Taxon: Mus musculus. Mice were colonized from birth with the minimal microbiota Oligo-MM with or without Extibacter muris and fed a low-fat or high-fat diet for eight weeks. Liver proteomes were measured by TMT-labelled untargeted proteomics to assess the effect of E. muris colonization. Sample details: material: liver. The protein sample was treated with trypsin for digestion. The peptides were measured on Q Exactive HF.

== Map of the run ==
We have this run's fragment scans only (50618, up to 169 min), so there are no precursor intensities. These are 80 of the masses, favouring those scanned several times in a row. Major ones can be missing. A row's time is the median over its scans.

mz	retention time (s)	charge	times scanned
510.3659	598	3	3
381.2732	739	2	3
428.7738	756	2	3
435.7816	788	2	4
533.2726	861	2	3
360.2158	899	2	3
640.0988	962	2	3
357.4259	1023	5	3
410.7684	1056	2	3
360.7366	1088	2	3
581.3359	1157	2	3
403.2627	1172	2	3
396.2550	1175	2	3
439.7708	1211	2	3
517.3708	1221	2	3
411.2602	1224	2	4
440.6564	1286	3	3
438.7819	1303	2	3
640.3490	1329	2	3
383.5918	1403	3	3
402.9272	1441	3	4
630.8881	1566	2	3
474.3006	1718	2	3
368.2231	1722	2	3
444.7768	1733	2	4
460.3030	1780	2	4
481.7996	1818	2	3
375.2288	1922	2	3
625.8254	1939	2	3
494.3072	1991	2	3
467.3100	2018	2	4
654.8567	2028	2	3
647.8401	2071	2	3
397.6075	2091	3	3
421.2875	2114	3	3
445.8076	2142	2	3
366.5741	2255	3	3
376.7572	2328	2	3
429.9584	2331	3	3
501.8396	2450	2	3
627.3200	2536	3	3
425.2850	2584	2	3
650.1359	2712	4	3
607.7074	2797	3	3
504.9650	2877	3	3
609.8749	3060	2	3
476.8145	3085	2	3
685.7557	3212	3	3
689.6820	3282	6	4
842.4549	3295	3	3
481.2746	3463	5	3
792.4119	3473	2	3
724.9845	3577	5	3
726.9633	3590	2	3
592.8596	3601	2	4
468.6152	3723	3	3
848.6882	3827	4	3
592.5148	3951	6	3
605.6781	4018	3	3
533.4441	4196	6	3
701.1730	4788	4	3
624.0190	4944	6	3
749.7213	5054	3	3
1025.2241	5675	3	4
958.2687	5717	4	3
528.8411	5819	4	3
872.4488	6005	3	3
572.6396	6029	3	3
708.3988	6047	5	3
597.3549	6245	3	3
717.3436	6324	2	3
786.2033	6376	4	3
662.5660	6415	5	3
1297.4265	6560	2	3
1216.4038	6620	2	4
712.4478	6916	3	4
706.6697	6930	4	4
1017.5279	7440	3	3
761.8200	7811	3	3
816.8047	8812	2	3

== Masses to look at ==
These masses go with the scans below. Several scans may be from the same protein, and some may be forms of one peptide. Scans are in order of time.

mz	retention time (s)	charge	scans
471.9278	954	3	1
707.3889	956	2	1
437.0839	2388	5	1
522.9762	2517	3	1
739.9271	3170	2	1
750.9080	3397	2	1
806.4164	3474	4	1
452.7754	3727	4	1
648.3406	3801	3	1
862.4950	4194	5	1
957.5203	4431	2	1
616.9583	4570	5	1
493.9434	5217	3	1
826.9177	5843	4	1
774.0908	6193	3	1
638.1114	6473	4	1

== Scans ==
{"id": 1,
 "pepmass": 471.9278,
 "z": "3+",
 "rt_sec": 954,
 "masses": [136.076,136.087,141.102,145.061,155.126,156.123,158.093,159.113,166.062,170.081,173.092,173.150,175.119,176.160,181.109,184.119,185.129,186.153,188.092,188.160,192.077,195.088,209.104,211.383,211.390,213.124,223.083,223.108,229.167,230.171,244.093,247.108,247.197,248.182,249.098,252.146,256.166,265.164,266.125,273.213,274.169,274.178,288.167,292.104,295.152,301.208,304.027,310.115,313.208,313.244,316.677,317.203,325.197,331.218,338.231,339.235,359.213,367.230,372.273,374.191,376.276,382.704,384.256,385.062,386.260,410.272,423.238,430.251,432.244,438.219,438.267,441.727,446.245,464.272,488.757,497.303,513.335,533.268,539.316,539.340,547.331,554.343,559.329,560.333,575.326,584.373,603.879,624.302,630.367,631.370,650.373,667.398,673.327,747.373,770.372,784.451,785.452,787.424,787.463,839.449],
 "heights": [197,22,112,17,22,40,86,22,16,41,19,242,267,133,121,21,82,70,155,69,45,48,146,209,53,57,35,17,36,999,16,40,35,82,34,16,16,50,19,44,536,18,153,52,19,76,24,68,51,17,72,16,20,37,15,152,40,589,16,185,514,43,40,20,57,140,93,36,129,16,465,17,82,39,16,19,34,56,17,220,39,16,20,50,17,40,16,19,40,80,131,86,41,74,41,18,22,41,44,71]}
Fragment annotation:
376.28  y1
539.34  y2
667.40  y3
839.45  y5
488.76  y6++
367.23  b1
184.12  b1++
438.27  b2
575.33  b3
288.17  b3++
316.68  b4++
747.37  b5
374.19  b5++
438.22  b6++
650.37  y3-NH3
339.24  a1
410.27  a2
547.33  a3
266.13  int(AHG)
310.12  int(HGD)
136.08  imm. Y
230.17  whole tag
Sequences that fit:
1. [TMT6plex]-HAHGDQYK[TMT6plex] | high

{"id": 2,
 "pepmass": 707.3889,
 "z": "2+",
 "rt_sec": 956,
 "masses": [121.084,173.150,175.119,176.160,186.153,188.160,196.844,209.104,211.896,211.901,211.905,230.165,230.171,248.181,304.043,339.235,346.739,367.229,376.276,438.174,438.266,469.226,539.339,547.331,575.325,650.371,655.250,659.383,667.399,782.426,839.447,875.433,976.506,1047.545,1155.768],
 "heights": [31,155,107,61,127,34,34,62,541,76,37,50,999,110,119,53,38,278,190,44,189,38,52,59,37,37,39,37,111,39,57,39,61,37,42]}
Same neutral mass as scan 1, in a different charge state and at about the same time. Recurring here: scan 1's b1, b2, b3, y1, y2, y3 and y5.
Fragment annotation:
376.28  y1
539.34  y2
667.40  y3
782.43  y4
839.45  y5
976.51  y6
1047.55  y7
367.23  b1
438.27  b2
575.33  b3
875.43  b6
650.37  y3-NH3
339.24  a1
547.33  a3
438.17  int(HGDQ)
230.17  whole tag
Sequences that fit:
1. [TMT6plex]-HAHGDQYK[TMT6plex] | high

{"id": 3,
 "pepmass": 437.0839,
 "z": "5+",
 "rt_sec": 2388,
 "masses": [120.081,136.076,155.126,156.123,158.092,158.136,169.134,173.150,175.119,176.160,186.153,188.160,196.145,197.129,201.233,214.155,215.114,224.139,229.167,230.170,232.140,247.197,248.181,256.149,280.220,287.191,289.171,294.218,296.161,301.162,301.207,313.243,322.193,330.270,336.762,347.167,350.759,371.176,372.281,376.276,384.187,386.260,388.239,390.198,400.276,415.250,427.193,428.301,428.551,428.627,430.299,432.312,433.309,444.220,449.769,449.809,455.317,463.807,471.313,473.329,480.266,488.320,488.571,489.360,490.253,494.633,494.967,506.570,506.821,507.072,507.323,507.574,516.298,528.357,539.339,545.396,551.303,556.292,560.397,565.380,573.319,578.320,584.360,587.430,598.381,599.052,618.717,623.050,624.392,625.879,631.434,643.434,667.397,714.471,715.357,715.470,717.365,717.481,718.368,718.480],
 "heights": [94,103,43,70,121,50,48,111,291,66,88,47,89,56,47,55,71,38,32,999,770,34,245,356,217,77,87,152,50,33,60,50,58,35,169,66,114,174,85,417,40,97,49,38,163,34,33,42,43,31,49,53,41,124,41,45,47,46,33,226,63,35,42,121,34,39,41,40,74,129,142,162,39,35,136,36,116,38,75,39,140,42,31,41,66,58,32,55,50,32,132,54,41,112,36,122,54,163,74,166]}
Fragment annotation:
175.12  y1
232.14  y2
347.17  y3
444.22  y4
449.77  y6++
494.63  y9+++
587.43  b1
294.22  b1++
350.76  b2++
463.81  b4++
428.63  b5+++
158.09  y1-NH3
215.11  y2-NH3
427.19  y4-NH3
230.17  whole tag
494.97  y9+++ M+1
Sequences that fit:
1. [TMT6plex]-K[TMT6plex]LPEK[TMT6plex]PK[TMT6plex]PN[Deamidated]GR | high

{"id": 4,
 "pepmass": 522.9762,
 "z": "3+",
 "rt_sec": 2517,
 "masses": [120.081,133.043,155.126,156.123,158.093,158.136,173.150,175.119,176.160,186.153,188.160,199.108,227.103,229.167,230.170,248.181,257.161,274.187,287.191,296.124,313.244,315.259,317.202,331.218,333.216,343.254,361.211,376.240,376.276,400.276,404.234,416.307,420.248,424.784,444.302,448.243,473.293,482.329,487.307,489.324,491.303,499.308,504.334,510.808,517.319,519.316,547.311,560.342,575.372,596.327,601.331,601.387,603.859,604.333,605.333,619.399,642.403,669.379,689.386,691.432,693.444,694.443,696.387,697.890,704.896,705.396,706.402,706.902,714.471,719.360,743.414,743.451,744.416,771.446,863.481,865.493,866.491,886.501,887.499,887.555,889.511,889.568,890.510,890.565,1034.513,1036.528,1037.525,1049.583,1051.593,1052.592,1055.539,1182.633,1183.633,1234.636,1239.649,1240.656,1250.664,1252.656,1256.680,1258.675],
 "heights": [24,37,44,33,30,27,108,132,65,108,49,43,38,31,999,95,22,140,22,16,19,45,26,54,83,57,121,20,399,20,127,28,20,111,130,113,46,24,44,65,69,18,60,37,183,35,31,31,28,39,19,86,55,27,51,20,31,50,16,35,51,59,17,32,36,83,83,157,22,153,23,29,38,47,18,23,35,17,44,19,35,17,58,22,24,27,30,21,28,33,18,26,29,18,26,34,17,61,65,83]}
Fragment annotation:
376.28  y1
491.30  y2
424.78  y3++
510.81  y5++
560.34  y6++
603.86  y7++
361.21  b1
448.24  b2
547.31  b3
604.33  b4
719.36  b5
596.33  b7++
473.29  y2-H2O
333.22  a1
420.25  a2
519.32  a3
230.17  whole tag
Sequences that fit:
1. [TMT6plex]-MSVGDK[TMT6plex]DK[TMT6plex] | high

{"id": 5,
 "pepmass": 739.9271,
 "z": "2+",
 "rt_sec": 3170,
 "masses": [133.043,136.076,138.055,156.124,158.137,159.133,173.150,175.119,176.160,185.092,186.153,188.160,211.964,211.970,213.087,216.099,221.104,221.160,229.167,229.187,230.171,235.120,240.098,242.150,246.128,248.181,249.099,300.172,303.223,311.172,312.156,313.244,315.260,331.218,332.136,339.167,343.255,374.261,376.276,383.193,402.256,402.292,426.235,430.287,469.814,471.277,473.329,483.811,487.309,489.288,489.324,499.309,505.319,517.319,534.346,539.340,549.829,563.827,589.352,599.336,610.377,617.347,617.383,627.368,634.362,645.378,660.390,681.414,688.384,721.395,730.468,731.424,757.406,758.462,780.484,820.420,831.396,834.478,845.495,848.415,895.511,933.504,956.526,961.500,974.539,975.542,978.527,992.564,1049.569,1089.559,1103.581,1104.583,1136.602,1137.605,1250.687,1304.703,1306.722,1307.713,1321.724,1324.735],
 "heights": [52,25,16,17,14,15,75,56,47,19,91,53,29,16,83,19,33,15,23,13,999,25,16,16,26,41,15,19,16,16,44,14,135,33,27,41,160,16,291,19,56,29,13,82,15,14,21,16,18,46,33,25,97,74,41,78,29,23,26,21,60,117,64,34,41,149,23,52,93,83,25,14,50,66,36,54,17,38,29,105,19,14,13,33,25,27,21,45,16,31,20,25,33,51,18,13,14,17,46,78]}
Fragment annotation:
376.28  y1
505.32  y2
634.36  y3
721.40  y4
834.48  y5
1049.57  y7
1136.60  y8
343.26  b1
430.29  b2
517.32  b3
645.38  b4
758.46  b5
845.50  b6
974.54  b7
1103.58  b8
487.31  y2-H2O
499.31  b3-H2O
627.37  b4-H2O
956.53  b7-H2O
315.26  a1
402.29  a2
489.32  a3
617.38  a4
730.47  a5
230.17  whole tag
975.54  b7 M+1
1104.58  b8 M+1
Sequences that fit:
1. [TMT6plex]-LSSQLSEEK[TMT6plex] | high

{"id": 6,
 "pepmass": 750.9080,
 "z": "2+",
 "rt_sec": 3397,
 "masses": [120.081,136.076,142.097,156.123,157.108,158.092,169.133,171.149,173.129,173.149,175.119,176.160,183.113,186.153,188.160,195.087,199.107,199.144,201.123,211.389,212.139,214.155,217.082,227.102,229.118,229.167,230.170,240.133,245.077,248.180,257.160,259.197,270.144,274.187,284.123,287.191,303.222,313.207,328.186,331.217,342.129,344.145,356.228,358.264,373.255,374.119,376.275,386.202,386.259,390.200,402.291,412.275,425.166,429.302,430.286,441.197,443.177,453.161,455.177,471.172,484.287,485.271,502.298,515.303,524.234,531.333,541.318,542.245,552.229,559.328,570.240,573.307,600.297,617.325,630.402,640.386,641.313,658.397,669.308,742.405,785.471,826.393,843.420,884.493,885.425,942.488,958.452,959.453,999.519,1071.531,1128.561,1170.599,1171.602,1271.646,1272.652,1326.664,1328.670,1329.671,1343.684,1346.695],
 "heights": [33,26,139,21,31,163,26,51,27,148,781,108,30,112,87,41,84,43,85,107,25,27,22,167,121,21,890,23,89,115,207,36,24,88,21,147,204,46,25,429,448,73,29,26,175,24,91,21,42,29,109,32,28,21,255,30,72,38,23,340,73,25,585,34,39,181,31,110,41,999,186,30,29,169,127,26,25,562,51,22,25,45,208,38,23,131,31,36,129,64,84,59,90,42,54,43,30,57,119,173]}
Fragment annotation:
175.12  y1
274.19  y2
373.26  y3
502.30  y4
617.33  y5
843.42  y7
942.49  y8
1071.53  y9
1170.60  y10
331.22  b1
430.29  b2
559.33  b3
658.40  b4
884.49  b6
999.52  b7
1128.56  b8
157.11  y1-H2O
158.09  y1-NH3
257.16  y2-NH3
356.23  y3-NH3
484.29  y4-H2O
485.27  y4-NH3
600.30  y5-NH3
826.39  y7-NH3
412.28  b2-H2O
541.32  b3-H2O
640.39  b4-H2O
303.22  a1
402.29  a2
531.33  a3
630.40  a4
171.15  int(VV-CO)
199.11  int(PE-CO)
199.14  int(VV)
201.12  int(VE-CO)
217.08  int(ED-CO)
227.10  int(PE)
229.12  int(VE)
245.08  int(ED)
328.19  int(VEV)
342.13  int(PED)
344.15  int(DEV)
374.12  int(EDE)
441.20  int(VPED)
471.17  int(PEDE)
570.24  int(PEDEV)
669.31  int(PEDEVV)
230.17  whole tag
Sequences that fit:
1. [TMT6plex]-TVEVPEDEVVR | high

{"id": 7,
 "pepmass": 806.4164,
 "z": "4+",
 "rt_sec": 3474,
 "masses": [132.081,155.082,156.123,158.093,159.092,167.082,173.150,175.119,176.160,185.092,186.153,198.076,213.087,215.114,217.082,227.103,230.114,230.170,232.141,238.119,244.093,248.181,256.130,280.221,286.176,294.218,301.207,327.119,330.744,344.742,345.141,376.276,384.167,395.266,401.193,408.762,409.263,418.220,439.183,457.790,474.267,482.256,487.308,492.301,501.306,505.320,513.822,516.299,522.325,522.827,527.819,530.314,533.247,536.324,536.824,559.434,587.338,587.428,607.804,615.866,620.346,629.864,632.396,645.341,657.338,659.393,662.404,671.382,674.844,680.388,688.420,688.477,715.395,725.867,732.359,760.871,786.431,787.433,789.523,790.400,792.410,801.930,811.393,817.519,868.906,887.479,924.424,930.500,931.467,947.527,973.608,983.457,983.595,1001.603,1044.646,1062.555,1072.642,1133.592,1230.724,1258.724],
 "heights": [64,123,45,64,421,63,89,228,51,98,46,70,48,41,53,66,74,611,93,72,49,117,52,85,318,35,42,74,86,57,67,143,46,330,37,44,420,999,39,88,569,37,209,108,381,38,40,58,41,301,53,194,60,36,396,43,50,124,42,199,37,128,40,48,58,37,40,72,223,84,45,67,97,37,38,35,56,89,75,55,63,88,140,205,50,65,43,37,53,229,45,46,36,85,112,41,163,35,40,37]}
Fragment annotation:
175.12  y1
232.14  y2
418.22  y3
533.25  y4
947.53  y6
474.27  y6++
587.43  b1
294.22  b1++
688.48  b2
344.74  b2++
817.52  b3
409.26  b3++
457.79  b4++
1001.60  b5
501.31  b5++
1072.64  b6
536.82  b6++
1258.72  b7
629.86  b7++
680.39  b8++
801.93  b10++
158.09  y1-NH3
215.11  y2-NH3
401.19  y3-NH3
930.50  y6-NH3
983.60  b5-H2O
492.30  b5-H2O++
527.82  b6-H2O++
671.38  b8-H2O++
559.43  a1
789.52  a3
973.61  a5
1044.65  a6
1230.72  a7
167.08  int(PS-H2O)
185.09  int(PS)
217.08  int(DT)
227.10  int(EP)
230.11  int(TQ)
238.12  int(PSA-H2O)
244.09  int(QD)
256.13  int(PSA)
345.14  int(TQD)
530.31  int(GK[TMT6plex]D)
159.09  imm. W
230.17  whole tag
Sequences that fit:
1. [TMT6plex]-K[TMT6plex]TEPSAWTQDTGDTNANGK[TMT6plex]DWGR | high

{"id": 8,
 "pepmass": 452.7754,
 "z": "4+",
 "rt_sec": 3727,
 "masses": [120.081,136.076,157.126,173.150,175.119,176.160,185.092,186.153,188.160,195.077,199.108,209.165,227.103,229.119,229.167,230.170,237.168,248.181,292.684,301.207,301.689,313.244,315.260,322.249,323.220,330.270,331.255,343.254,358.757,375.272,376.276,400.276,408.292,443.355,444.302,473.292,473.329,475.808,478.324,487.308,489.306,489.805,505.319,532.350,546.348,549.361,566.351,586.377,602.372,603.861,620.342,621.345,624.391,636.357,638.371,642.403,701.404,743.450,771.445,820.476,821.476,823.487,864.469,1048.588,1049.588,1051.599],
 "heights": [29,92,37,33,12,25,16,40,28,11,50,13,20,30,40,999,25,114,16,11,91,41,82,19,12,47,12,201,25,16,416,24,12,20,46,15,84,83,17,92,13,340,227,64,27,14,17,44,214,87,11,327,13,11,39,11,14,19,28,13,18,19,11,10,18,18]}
Fragment annotation:
376.28  y1
505.32  y2
602.37  y3
301.69  y3++
343.25  b1
621.35  b3
489.81  b4++
546.35  b5++
603.86  b6++
487.31  y2-H2O
292.68  y3-H2O++
315.26  a1
478.32  a2
199.11  int(PE-CO)
227.10  int(PE)
229.12  int(ID)
473.29  int(DK[TMT6plex])
586.38  int(DK[TMT6plex]I)
636.36  int(YDK[TMT6plex])
701.40  int(DK[TMT6plex]ID)
136.08  imm. Y
230.17  whole tag
Sequences that fit:
1. [TMT6plex]-LYDK[TMT6plex]IDPEK[TMT6plex] | high

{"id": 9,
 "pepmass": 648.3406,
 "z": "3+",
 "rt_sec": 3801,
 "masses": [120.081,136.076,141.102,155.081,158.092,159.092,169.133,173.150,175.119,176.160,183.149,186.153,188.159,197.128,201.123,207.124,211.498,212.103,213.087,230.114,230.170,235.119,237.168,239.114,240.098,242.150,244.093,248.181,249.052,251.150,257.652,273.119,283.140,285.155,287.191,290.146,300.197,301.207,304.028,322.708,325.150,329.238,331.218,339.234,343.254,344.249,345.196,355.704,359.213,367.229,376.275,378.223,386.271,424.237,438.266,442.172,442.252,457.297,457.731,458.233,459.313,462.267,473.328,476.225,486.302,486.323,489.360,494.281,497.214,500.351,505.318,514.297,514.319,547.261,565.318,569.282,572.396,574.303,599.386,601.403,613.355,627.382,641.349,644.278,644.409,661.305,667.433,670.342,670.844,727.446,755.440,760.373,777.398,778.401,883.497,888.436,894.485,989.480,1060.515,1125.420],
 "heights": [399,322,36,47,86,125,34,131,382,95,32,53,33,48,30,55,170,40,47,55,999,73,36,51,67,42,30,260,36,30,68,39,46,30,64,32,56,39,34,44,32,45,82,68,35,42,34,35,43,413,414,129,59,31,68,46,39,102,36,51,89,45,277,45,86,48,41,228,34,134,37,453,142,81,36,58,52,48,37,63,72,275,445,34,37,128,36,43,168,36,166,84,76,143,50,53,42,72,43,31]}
Fragment annotation:
175.12  y1
290.15  y2
476.23  y3
547.26  y4
661.31  y5
760.37  y6
888.44  y7
989.48  y8
1060.52  y9
367.23  b1
514.30  b2
257.65  b2++
627.38  b3
755.44  b4
378.22  b4++
883.50  b5
442.25  b5++
158.09  y1-NH3
273.12  y2-NH3
644.28  y5-NH3
339.23  a1
486.30  a2
599.39  a3
727.45  a4
285.16  int(VNA)
120.08  imm. F
159.09  imm. W
230.17  whole tag
Sequences that fit:
1. [TMT6plex]-HFLQQATQVNAWDR | high

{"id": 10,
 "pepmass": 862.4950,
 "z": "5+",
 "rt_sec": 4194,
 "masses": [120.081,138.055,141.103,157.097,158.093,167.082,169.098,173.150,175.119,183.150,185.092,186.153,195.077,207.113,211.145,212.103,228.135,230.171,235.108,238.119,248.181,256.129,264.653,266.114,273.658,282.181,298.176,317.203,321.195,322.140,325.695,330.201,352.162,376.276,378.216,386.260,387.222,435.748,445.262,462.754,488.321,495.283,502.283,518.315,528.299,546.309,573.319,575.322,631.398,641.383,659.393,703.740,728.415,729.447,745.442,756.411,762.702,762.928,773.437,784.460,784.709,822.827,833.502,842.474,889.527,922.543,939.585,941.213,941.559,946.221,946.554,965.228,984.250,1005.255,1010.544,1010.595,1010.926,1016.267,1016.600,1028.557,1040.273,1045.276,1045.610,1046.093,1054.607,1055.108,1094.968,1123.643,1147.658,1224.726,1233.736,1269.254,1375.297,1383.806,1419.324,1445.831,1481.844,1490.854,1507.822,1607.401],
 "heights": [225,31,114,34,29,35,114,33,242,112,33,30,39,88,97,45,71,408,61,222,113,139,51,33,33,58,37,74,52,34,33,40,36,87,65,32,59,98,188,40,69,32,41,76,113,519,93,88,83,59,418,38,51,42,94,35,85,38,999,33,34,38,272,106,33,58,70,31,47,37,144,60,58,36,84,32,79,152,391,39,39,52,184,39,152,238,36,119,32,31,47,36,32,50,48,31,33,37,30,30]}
Fragment annotation:
175.12  y1
488.32  y4
842.47  y7
762.93  y13++
941.56  y14++
1054.61  y16++
922.54  y20+++
946.22  y21+++
1016.27  y23+++
1045.28  y24+++
317.20  b1
445.26  b2
546.31  b3
659.39  b4
773.44  b5
1028.56  b8
158.09  y1-NH3
1507.82  y13-NH3
1045.61  y16-H2O++
1046.09  y16-NH3++
1224.73  y17-NH3++
528.30  b3-H2O
641.38  b4-H2O
756.41  b5-NH3
1010.54  b8-H2O
1383.81  b20-H2O++
518.32  a3
631.40  a4
745.44  a5
141.10  int(PA-CO)
157.10  int(SP-CO)
167.08  int(SP-H2O)
169.10  int(PA)
183.15  int(PL-CO)
185.09  int(SP)
207.11  int(SF-CO)
211.15  int(PL)
212.10  int(NP)
228.14  int(LN)
235.11  int(SF)
238.12  int(PAS-H2O)
256.13  int(PAS)
282.18  int(PLA)
298.18  int(SPL)
322.14  int(SFS)
120.08  imm. F
230.17  whole tag
1016.60  y23+++ M+1
1055.11  y16++ M+1
Sequences that fit:
1. [TMT6plex]-SQTLNPASFSPLATQAK[TMT6plex]PEK[TMT6plex]PSTLQRPQETVIR | high

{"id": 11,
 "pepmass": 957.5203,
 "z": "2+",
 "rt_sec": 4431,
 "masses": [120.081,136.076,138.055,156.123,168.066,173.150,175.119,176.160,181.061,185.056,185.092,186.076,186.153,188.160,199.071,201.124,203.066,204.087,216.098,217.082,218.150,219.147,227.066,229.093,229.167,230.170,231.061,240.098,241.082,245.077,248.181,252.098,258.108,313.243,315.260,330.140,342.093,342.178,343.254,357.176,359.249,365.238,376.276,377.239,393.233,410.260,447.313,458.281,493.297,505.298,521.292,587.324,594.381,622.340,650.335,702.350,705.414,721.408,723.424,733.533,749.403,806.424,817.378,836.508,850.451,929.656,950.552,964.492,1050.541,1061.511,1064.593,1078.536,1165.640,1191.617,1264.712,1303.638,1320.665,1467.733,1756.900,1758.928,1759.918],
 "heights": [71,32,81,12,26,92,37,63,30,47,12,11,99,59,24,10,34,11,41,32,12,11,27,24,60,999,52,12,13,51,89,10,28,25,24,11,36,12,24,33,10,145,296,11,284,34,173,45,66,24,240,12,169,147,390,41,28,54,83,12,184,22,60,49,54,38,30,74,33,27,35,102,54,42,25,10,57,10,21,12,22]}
Fragment annotation:
376.28  y1
447.31  y2
594.38  y3
723.42  y4
836.51  y5
950.55  y6
1064.59  y7
1165.64  y8
1264.71  y9
393.23  b1
521.29  b2
650.34  b3
749.40  b4
850.45  b5
964.49  b6
1078.54  b7
1191.62  b8
1320.67  b9
1467.73  b10
359.25  y1-NH3
705.41  y4-H2O
1061.51  b7-NH3
1303.64  b9-NH3
365.24  a1
493.30  a2
622.34  a3
721.41  a4
1050.54  a7
201.12  int(VT)
216.10  int(TN)
229.09  int(NN)
240.10  int(QE-H2O)
258.11  int(QE)
330.14  int(TNN)
342.18  int(NNL)
357.18  int(QEV)
120.08  imm. F
136.08  imm. Y
230.17  whole tag
Sequences that fit:
1. [TMT6plex]-YQEVTNNLEFAK[TMT6plex] | high

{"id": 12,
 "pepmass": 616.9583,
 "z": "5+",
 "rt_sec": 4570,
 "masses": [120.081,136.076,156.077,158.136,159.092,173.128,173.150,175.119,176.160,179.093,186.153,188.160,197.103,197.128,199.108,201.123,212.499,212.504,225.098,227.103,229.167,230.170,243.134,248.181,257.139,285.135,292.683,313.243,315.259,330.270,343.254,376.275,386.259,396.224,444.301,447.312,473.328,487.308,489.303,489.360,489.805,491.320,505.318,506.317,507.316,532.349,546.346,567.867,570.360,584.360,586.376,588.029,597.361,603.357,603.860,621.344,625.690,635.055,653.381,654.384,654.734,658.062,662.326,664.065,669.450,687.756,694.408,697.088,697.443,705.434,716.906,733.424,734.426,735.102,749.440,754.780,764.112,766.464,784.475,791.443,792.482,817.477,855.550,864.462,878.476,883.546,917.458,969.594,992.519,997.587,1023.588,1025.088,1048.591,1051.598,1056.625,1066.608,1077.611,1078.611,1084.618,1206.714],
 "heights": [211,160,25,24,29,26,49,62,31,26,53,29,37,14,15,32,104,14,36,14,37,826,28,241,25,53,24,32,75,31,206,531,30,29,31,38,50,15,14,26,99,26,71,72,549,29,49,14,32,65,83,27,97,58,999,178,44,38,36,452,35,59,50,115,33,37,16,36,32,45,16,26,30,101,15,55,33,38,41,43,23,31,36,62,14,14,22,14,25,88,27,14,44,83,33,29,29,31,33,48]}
Against scan 8, the neutral mass is about 1272.68 Da heavier. The peaks in common include that scan's b1, b3, b4++, b5++, b6++ and y1.
Fragment annotation:
376.28  y1
507.32  y2
654.38  y3
791.44  y4
396.22  y4++
878.48  y5
992.52  y6
625.69  y12+++
343.25  b1
506.32  b2
621.34  b3
489.81  b4++
546.35  b5++
1206.71  b6
603.86  b6++
716.91  b8++
597.36  b9+++
635.06  b10+++
664.07  b11+++
697.09  b12+++
735.10  b13+++
764.11  b14+++
489.30  y2-H2O
315.26  a1
173.13  int(LS-CO)
197.10  int(SH-CO)
199.11  int(PE-CO)
201.12  int(LS)
225.10  int(SH)
227.10  int(PE)
257.14  int(HF-CO)
285.14  int(HF)
487.31  int(EK[TMT6plex])
584.36  int(PEK[TMT6plex])
586.38  int(DK[TMT6plex]I)
697.44  int(PEK[TMT6plex]L)
749.44  int(YDK[TMT6plex]I)
784.48  int(PEK[TMT6plex]LS)
883.55  int(PEK[TMT6plex]LSV)
120.08  imm. F
136.08  imm. Y
230.17  whole tag
Sequences that fit:
1. [TMT6plex]-LYDK[TMT6plex]IDPEK[TMT6plex]LSVNSHFMK[TMT6plex] | high

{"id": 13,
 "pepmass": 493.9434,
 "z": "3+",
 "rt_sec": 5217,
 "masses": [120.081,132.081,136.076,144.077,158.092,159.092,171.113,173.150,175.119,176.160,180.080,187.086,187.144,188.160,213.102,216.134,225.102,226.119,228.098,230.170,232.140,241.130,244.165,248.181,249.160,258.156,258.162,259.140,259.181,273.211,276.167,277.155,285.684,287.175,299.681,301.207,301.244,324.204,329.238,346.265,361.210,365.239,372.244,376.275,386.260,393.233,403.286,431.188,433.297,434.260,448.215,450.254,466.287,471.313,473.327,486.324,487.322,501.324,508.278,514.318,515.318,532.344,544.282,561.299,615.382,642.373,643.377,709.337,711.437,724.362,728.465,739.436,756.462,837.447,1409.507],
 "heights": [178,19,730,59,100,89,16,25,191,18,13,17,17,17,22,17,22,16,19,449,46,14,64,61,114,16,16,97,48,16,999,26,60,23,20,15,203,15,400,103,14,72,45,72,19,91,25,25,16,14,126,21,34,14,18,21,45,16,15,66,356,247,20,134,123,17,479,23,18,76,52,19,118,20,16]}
Fragment annotation:
175.12  y1
276.17  y2
448.22  y4
561.30  y5
724.36  y6
837.45  y7
329.24  b1
515.32  b2
643.38  b3
756.46  b4
158.09  y1-NH3
258.16  y2-H2O
259.14  y2-NH3
431.19  y4-NH3
739.44  b4-NH3
301.24  a1
487.32  a2
615.38  a3
728.47  a4
171.11  int(IG)
249.16  int(LY-CO)
277.16  int(LY)
136.08  imm. Y
159.09  imm. W
230.17  whole tag
Sequences that fit:
1. [TMT6plex]-VWQLYIGDTR | high

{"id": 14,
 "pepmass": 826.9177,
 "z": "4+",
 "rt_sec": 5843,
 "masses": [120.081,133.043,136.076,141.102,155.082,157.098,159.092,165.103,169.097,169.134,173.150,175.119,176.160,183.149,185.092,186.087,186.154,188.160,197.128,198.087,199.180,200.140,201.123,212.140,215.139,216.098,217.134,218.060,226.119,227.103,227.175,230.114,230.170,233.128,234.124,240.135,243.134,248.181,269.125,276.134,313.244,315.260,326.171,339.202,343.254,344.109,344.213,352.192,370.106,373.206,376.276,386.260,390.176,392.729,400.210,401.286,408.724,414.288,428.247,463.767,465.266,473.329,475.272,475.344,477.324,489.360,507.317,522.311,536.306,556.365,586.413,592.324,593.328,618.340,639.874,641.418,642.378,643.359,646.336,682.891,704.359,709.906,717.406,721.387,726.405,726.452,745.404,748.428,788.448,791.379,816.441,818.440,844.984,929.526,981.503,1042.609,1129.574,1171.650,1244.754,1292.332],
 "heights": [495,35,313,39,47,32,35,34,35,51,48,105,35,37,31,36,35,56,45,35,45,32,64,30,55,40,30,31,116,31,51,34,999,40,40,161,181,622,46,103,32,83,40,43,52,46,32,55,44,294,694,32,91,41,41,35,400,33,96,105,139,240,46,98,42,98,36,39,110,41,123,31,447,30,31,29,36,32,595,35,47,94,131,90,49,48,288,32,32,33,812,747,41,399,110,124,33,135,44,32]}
Fragment annotation:
376.28  y1
536.31  y2
593.33  y3
721.39  y4
818.44  y5
981.50  y6
475.27  b3
646.34  b5
745.40  b6
816.44  b7
929.53  b8
1042.61  b9
1171.65  b10
704.36  y4-NH3
618.34  a5
717.41  a6
788.45  a7
186.09  int(AN)
198.09  int(GTG-H2O)
199.18  int(LL-CO)
215.14  int(LE-CO)
216.10  int(GTG)
218.06  int(GC[Carbamidomethyl])
226.12  int(PQ)
227.18  int(LL)
230.11  int(TGA)
243.13  int(LE)
276.13  int(FQ)
390.18  int(NFQ)
120.08  imm. F
133.04  imm. C(cam)
136.08  imm. Y
230.17  whole tag
Sequences that fit:
1. [TMT6plex]-GTSGNVALLELGC[Carbamidomethyl]GTGANFQFYPQGC[Carbamidomethyl]K[TMT6plex] | high

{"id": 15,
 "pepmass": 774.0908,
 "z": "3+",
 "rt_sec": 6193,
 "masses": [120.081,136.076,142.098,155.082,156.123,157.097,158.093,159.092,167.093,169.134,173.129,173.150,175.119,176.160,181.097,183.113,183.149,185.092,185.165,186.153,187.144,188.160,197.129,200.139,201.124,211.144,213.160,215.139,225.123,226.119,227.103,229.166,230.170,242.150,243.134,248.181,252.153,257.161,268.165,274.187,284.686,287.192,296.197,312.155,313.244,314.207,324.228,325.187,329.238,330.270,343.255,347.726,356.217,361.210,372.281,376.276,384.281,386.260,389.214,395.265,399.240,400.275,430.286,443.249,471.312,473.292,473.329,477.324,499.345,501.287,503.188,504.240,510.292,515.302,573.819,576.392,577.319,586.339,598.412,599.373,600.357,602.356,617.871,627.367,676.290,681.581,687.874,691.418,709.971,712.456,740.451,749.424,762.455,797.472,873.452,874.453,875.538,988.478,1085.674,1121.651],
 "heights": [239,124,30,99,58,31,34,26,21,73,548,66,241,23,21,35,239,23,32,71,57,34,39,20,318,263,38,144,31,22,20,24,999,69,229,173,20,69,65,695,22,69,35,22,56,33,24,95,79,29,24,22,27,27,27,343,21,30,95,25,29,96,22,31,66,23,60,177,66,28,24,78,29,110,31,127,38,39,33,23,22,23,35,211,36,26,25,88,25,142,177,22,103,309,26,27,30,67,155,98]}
Fragment annotation:
175.12  y1
274.19  y2
389.21  y3
504.24  y4
676.29  y6
573.82  y8++
687.87  y10++
201.12  b2
314.21  b3
443.25  b4
158.09  y1-NH3
257.16  y2-NH3
874.45  y13-NH3++
183.11  b2-H2O
296.20  b3-H2O
173.13  a2
356.22  int(LEL)
136.08  imm. Y
230.17  whole tag
Sequences that fit:
1. TVLELQYVLDK[TMT6plex]LGDDDVR | high

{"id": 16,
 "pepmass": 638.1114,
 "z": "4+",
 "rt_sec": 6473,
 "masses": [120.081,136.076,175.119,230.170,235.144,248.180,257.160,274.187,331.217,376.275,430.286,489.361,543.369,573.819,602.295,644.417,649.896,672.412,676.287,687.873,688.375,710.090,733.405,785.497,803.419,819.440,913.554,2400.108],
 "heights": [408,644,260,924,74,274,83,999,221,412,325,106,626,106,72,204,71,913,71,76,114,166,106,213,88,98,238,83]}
Compared with scan 15, this peptide measures about 229.17 Da heavier. The peaks in common include that scan's y1, y2, y6, y8++ and y10++. Shifted by that mass: that scan's b2 to 430.29, b3 to 543.37, b4 to 672.41.
Fragment annotation:
175.12  y1
274.19  y2
676.29  y6
573.82  y8++
687.87  y10++
331.22  b1
430.29  b2
543.37  b3
672.41  b4
785.50  b5
913.55  b6
257.16  y2-NH3
644.42  a4
136.08  imm. Y
230.17  whole tag
688.38  y10++ M+1
Sequences that fit:
1. [TMT6plex]-TVLELQYVLDK[TMT6plex]LGDDDVR | high

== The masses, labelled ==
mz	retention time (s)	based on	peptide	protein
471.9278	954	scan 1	[TMT6plex]-HAHGDQYK[TMT6plex]	Idh2
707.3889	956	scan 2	[TMT6plex]-HAHGDQYK[TMT6plex]	Idh2
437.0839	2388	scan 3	[TMT6plex]-K[TMT6plex]LPEK[TMT6plex]PK[TMT6plex]PN[Deamidated]GR	Mtdh
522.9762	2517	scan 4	[TMT6plex]-MSVGDK[TMT6plex]DK[TMT6plex]	Cryz
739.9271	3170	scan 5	[TMT6plex]-LSSQLSEEK[TMT6plex]	Mtdh
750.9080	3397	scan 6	[TMT6plex]-TVEVPEDEVVR	Mtdh
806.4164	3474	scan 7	[TMT6plex]-K[TMT6plex]TEPSAWTQDTGDTNANGK[TMT6plex]DWGR	Mtdh
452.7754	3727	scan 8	[TMT6plex]-LYDK[TMT6plex]IDPEK[TMT6plex]	Ndufab1
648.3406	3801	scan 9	[TMT6plex]-HFLQQATQVNAWDR	Nup62
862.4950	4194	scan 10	[TMT6plex]-SQTLNPASFSPLATQAK[TMT6plex]PEK[TMT6plex]PSTLQRPQETVIR	Afdn
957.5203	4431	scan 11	[TMT6plex]-YQEVTNNLEFAK[TMT6plex]	Caprin1
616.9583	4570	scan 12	[TMT6plex]-LYDK[TMT6plex]IDPEK[TMT6plex]LSVNSHFMK[TMT6plex]	Ndufab1
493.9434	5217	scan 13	[TMT6plex]-VWQLYIGDTR	Gnmt
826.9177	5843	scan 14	[TMT6plex]-GTSGNVALLELGC[Carbamidomethyl]GTGANFQFYPQGC[Carbamidomethyl]K[TMT6plex]	Tmt1b
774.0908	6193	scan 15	TVLELQYVLDK[TMT6plex]LGDDDVR	Caprin1
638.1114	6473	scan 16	[TMT6plex]-TVLELQYVLDK[TMT6plex]LGDDDVR	Caprin1

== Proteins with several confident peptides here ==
- Scans 3, 5, 6 and 7: 4 peptides of Protein LYRIC (Mtdh, Q80WJ7). These scans cover residues 120-141, 292-300 and 313-335 of its 579 residues.
- Scans 8 and 12: 2 peptides of Acyl carrier protein, mitochondrial (Ndufab1, Q9CR21). These scans cover residues 89-106 of its 156 residues.
- Scans 11, 15 and 16: 2 peptides of Caprin-1 (Caprin1, Q60865). These scans cover residues 97-108 and 146-163 of its 707 residues.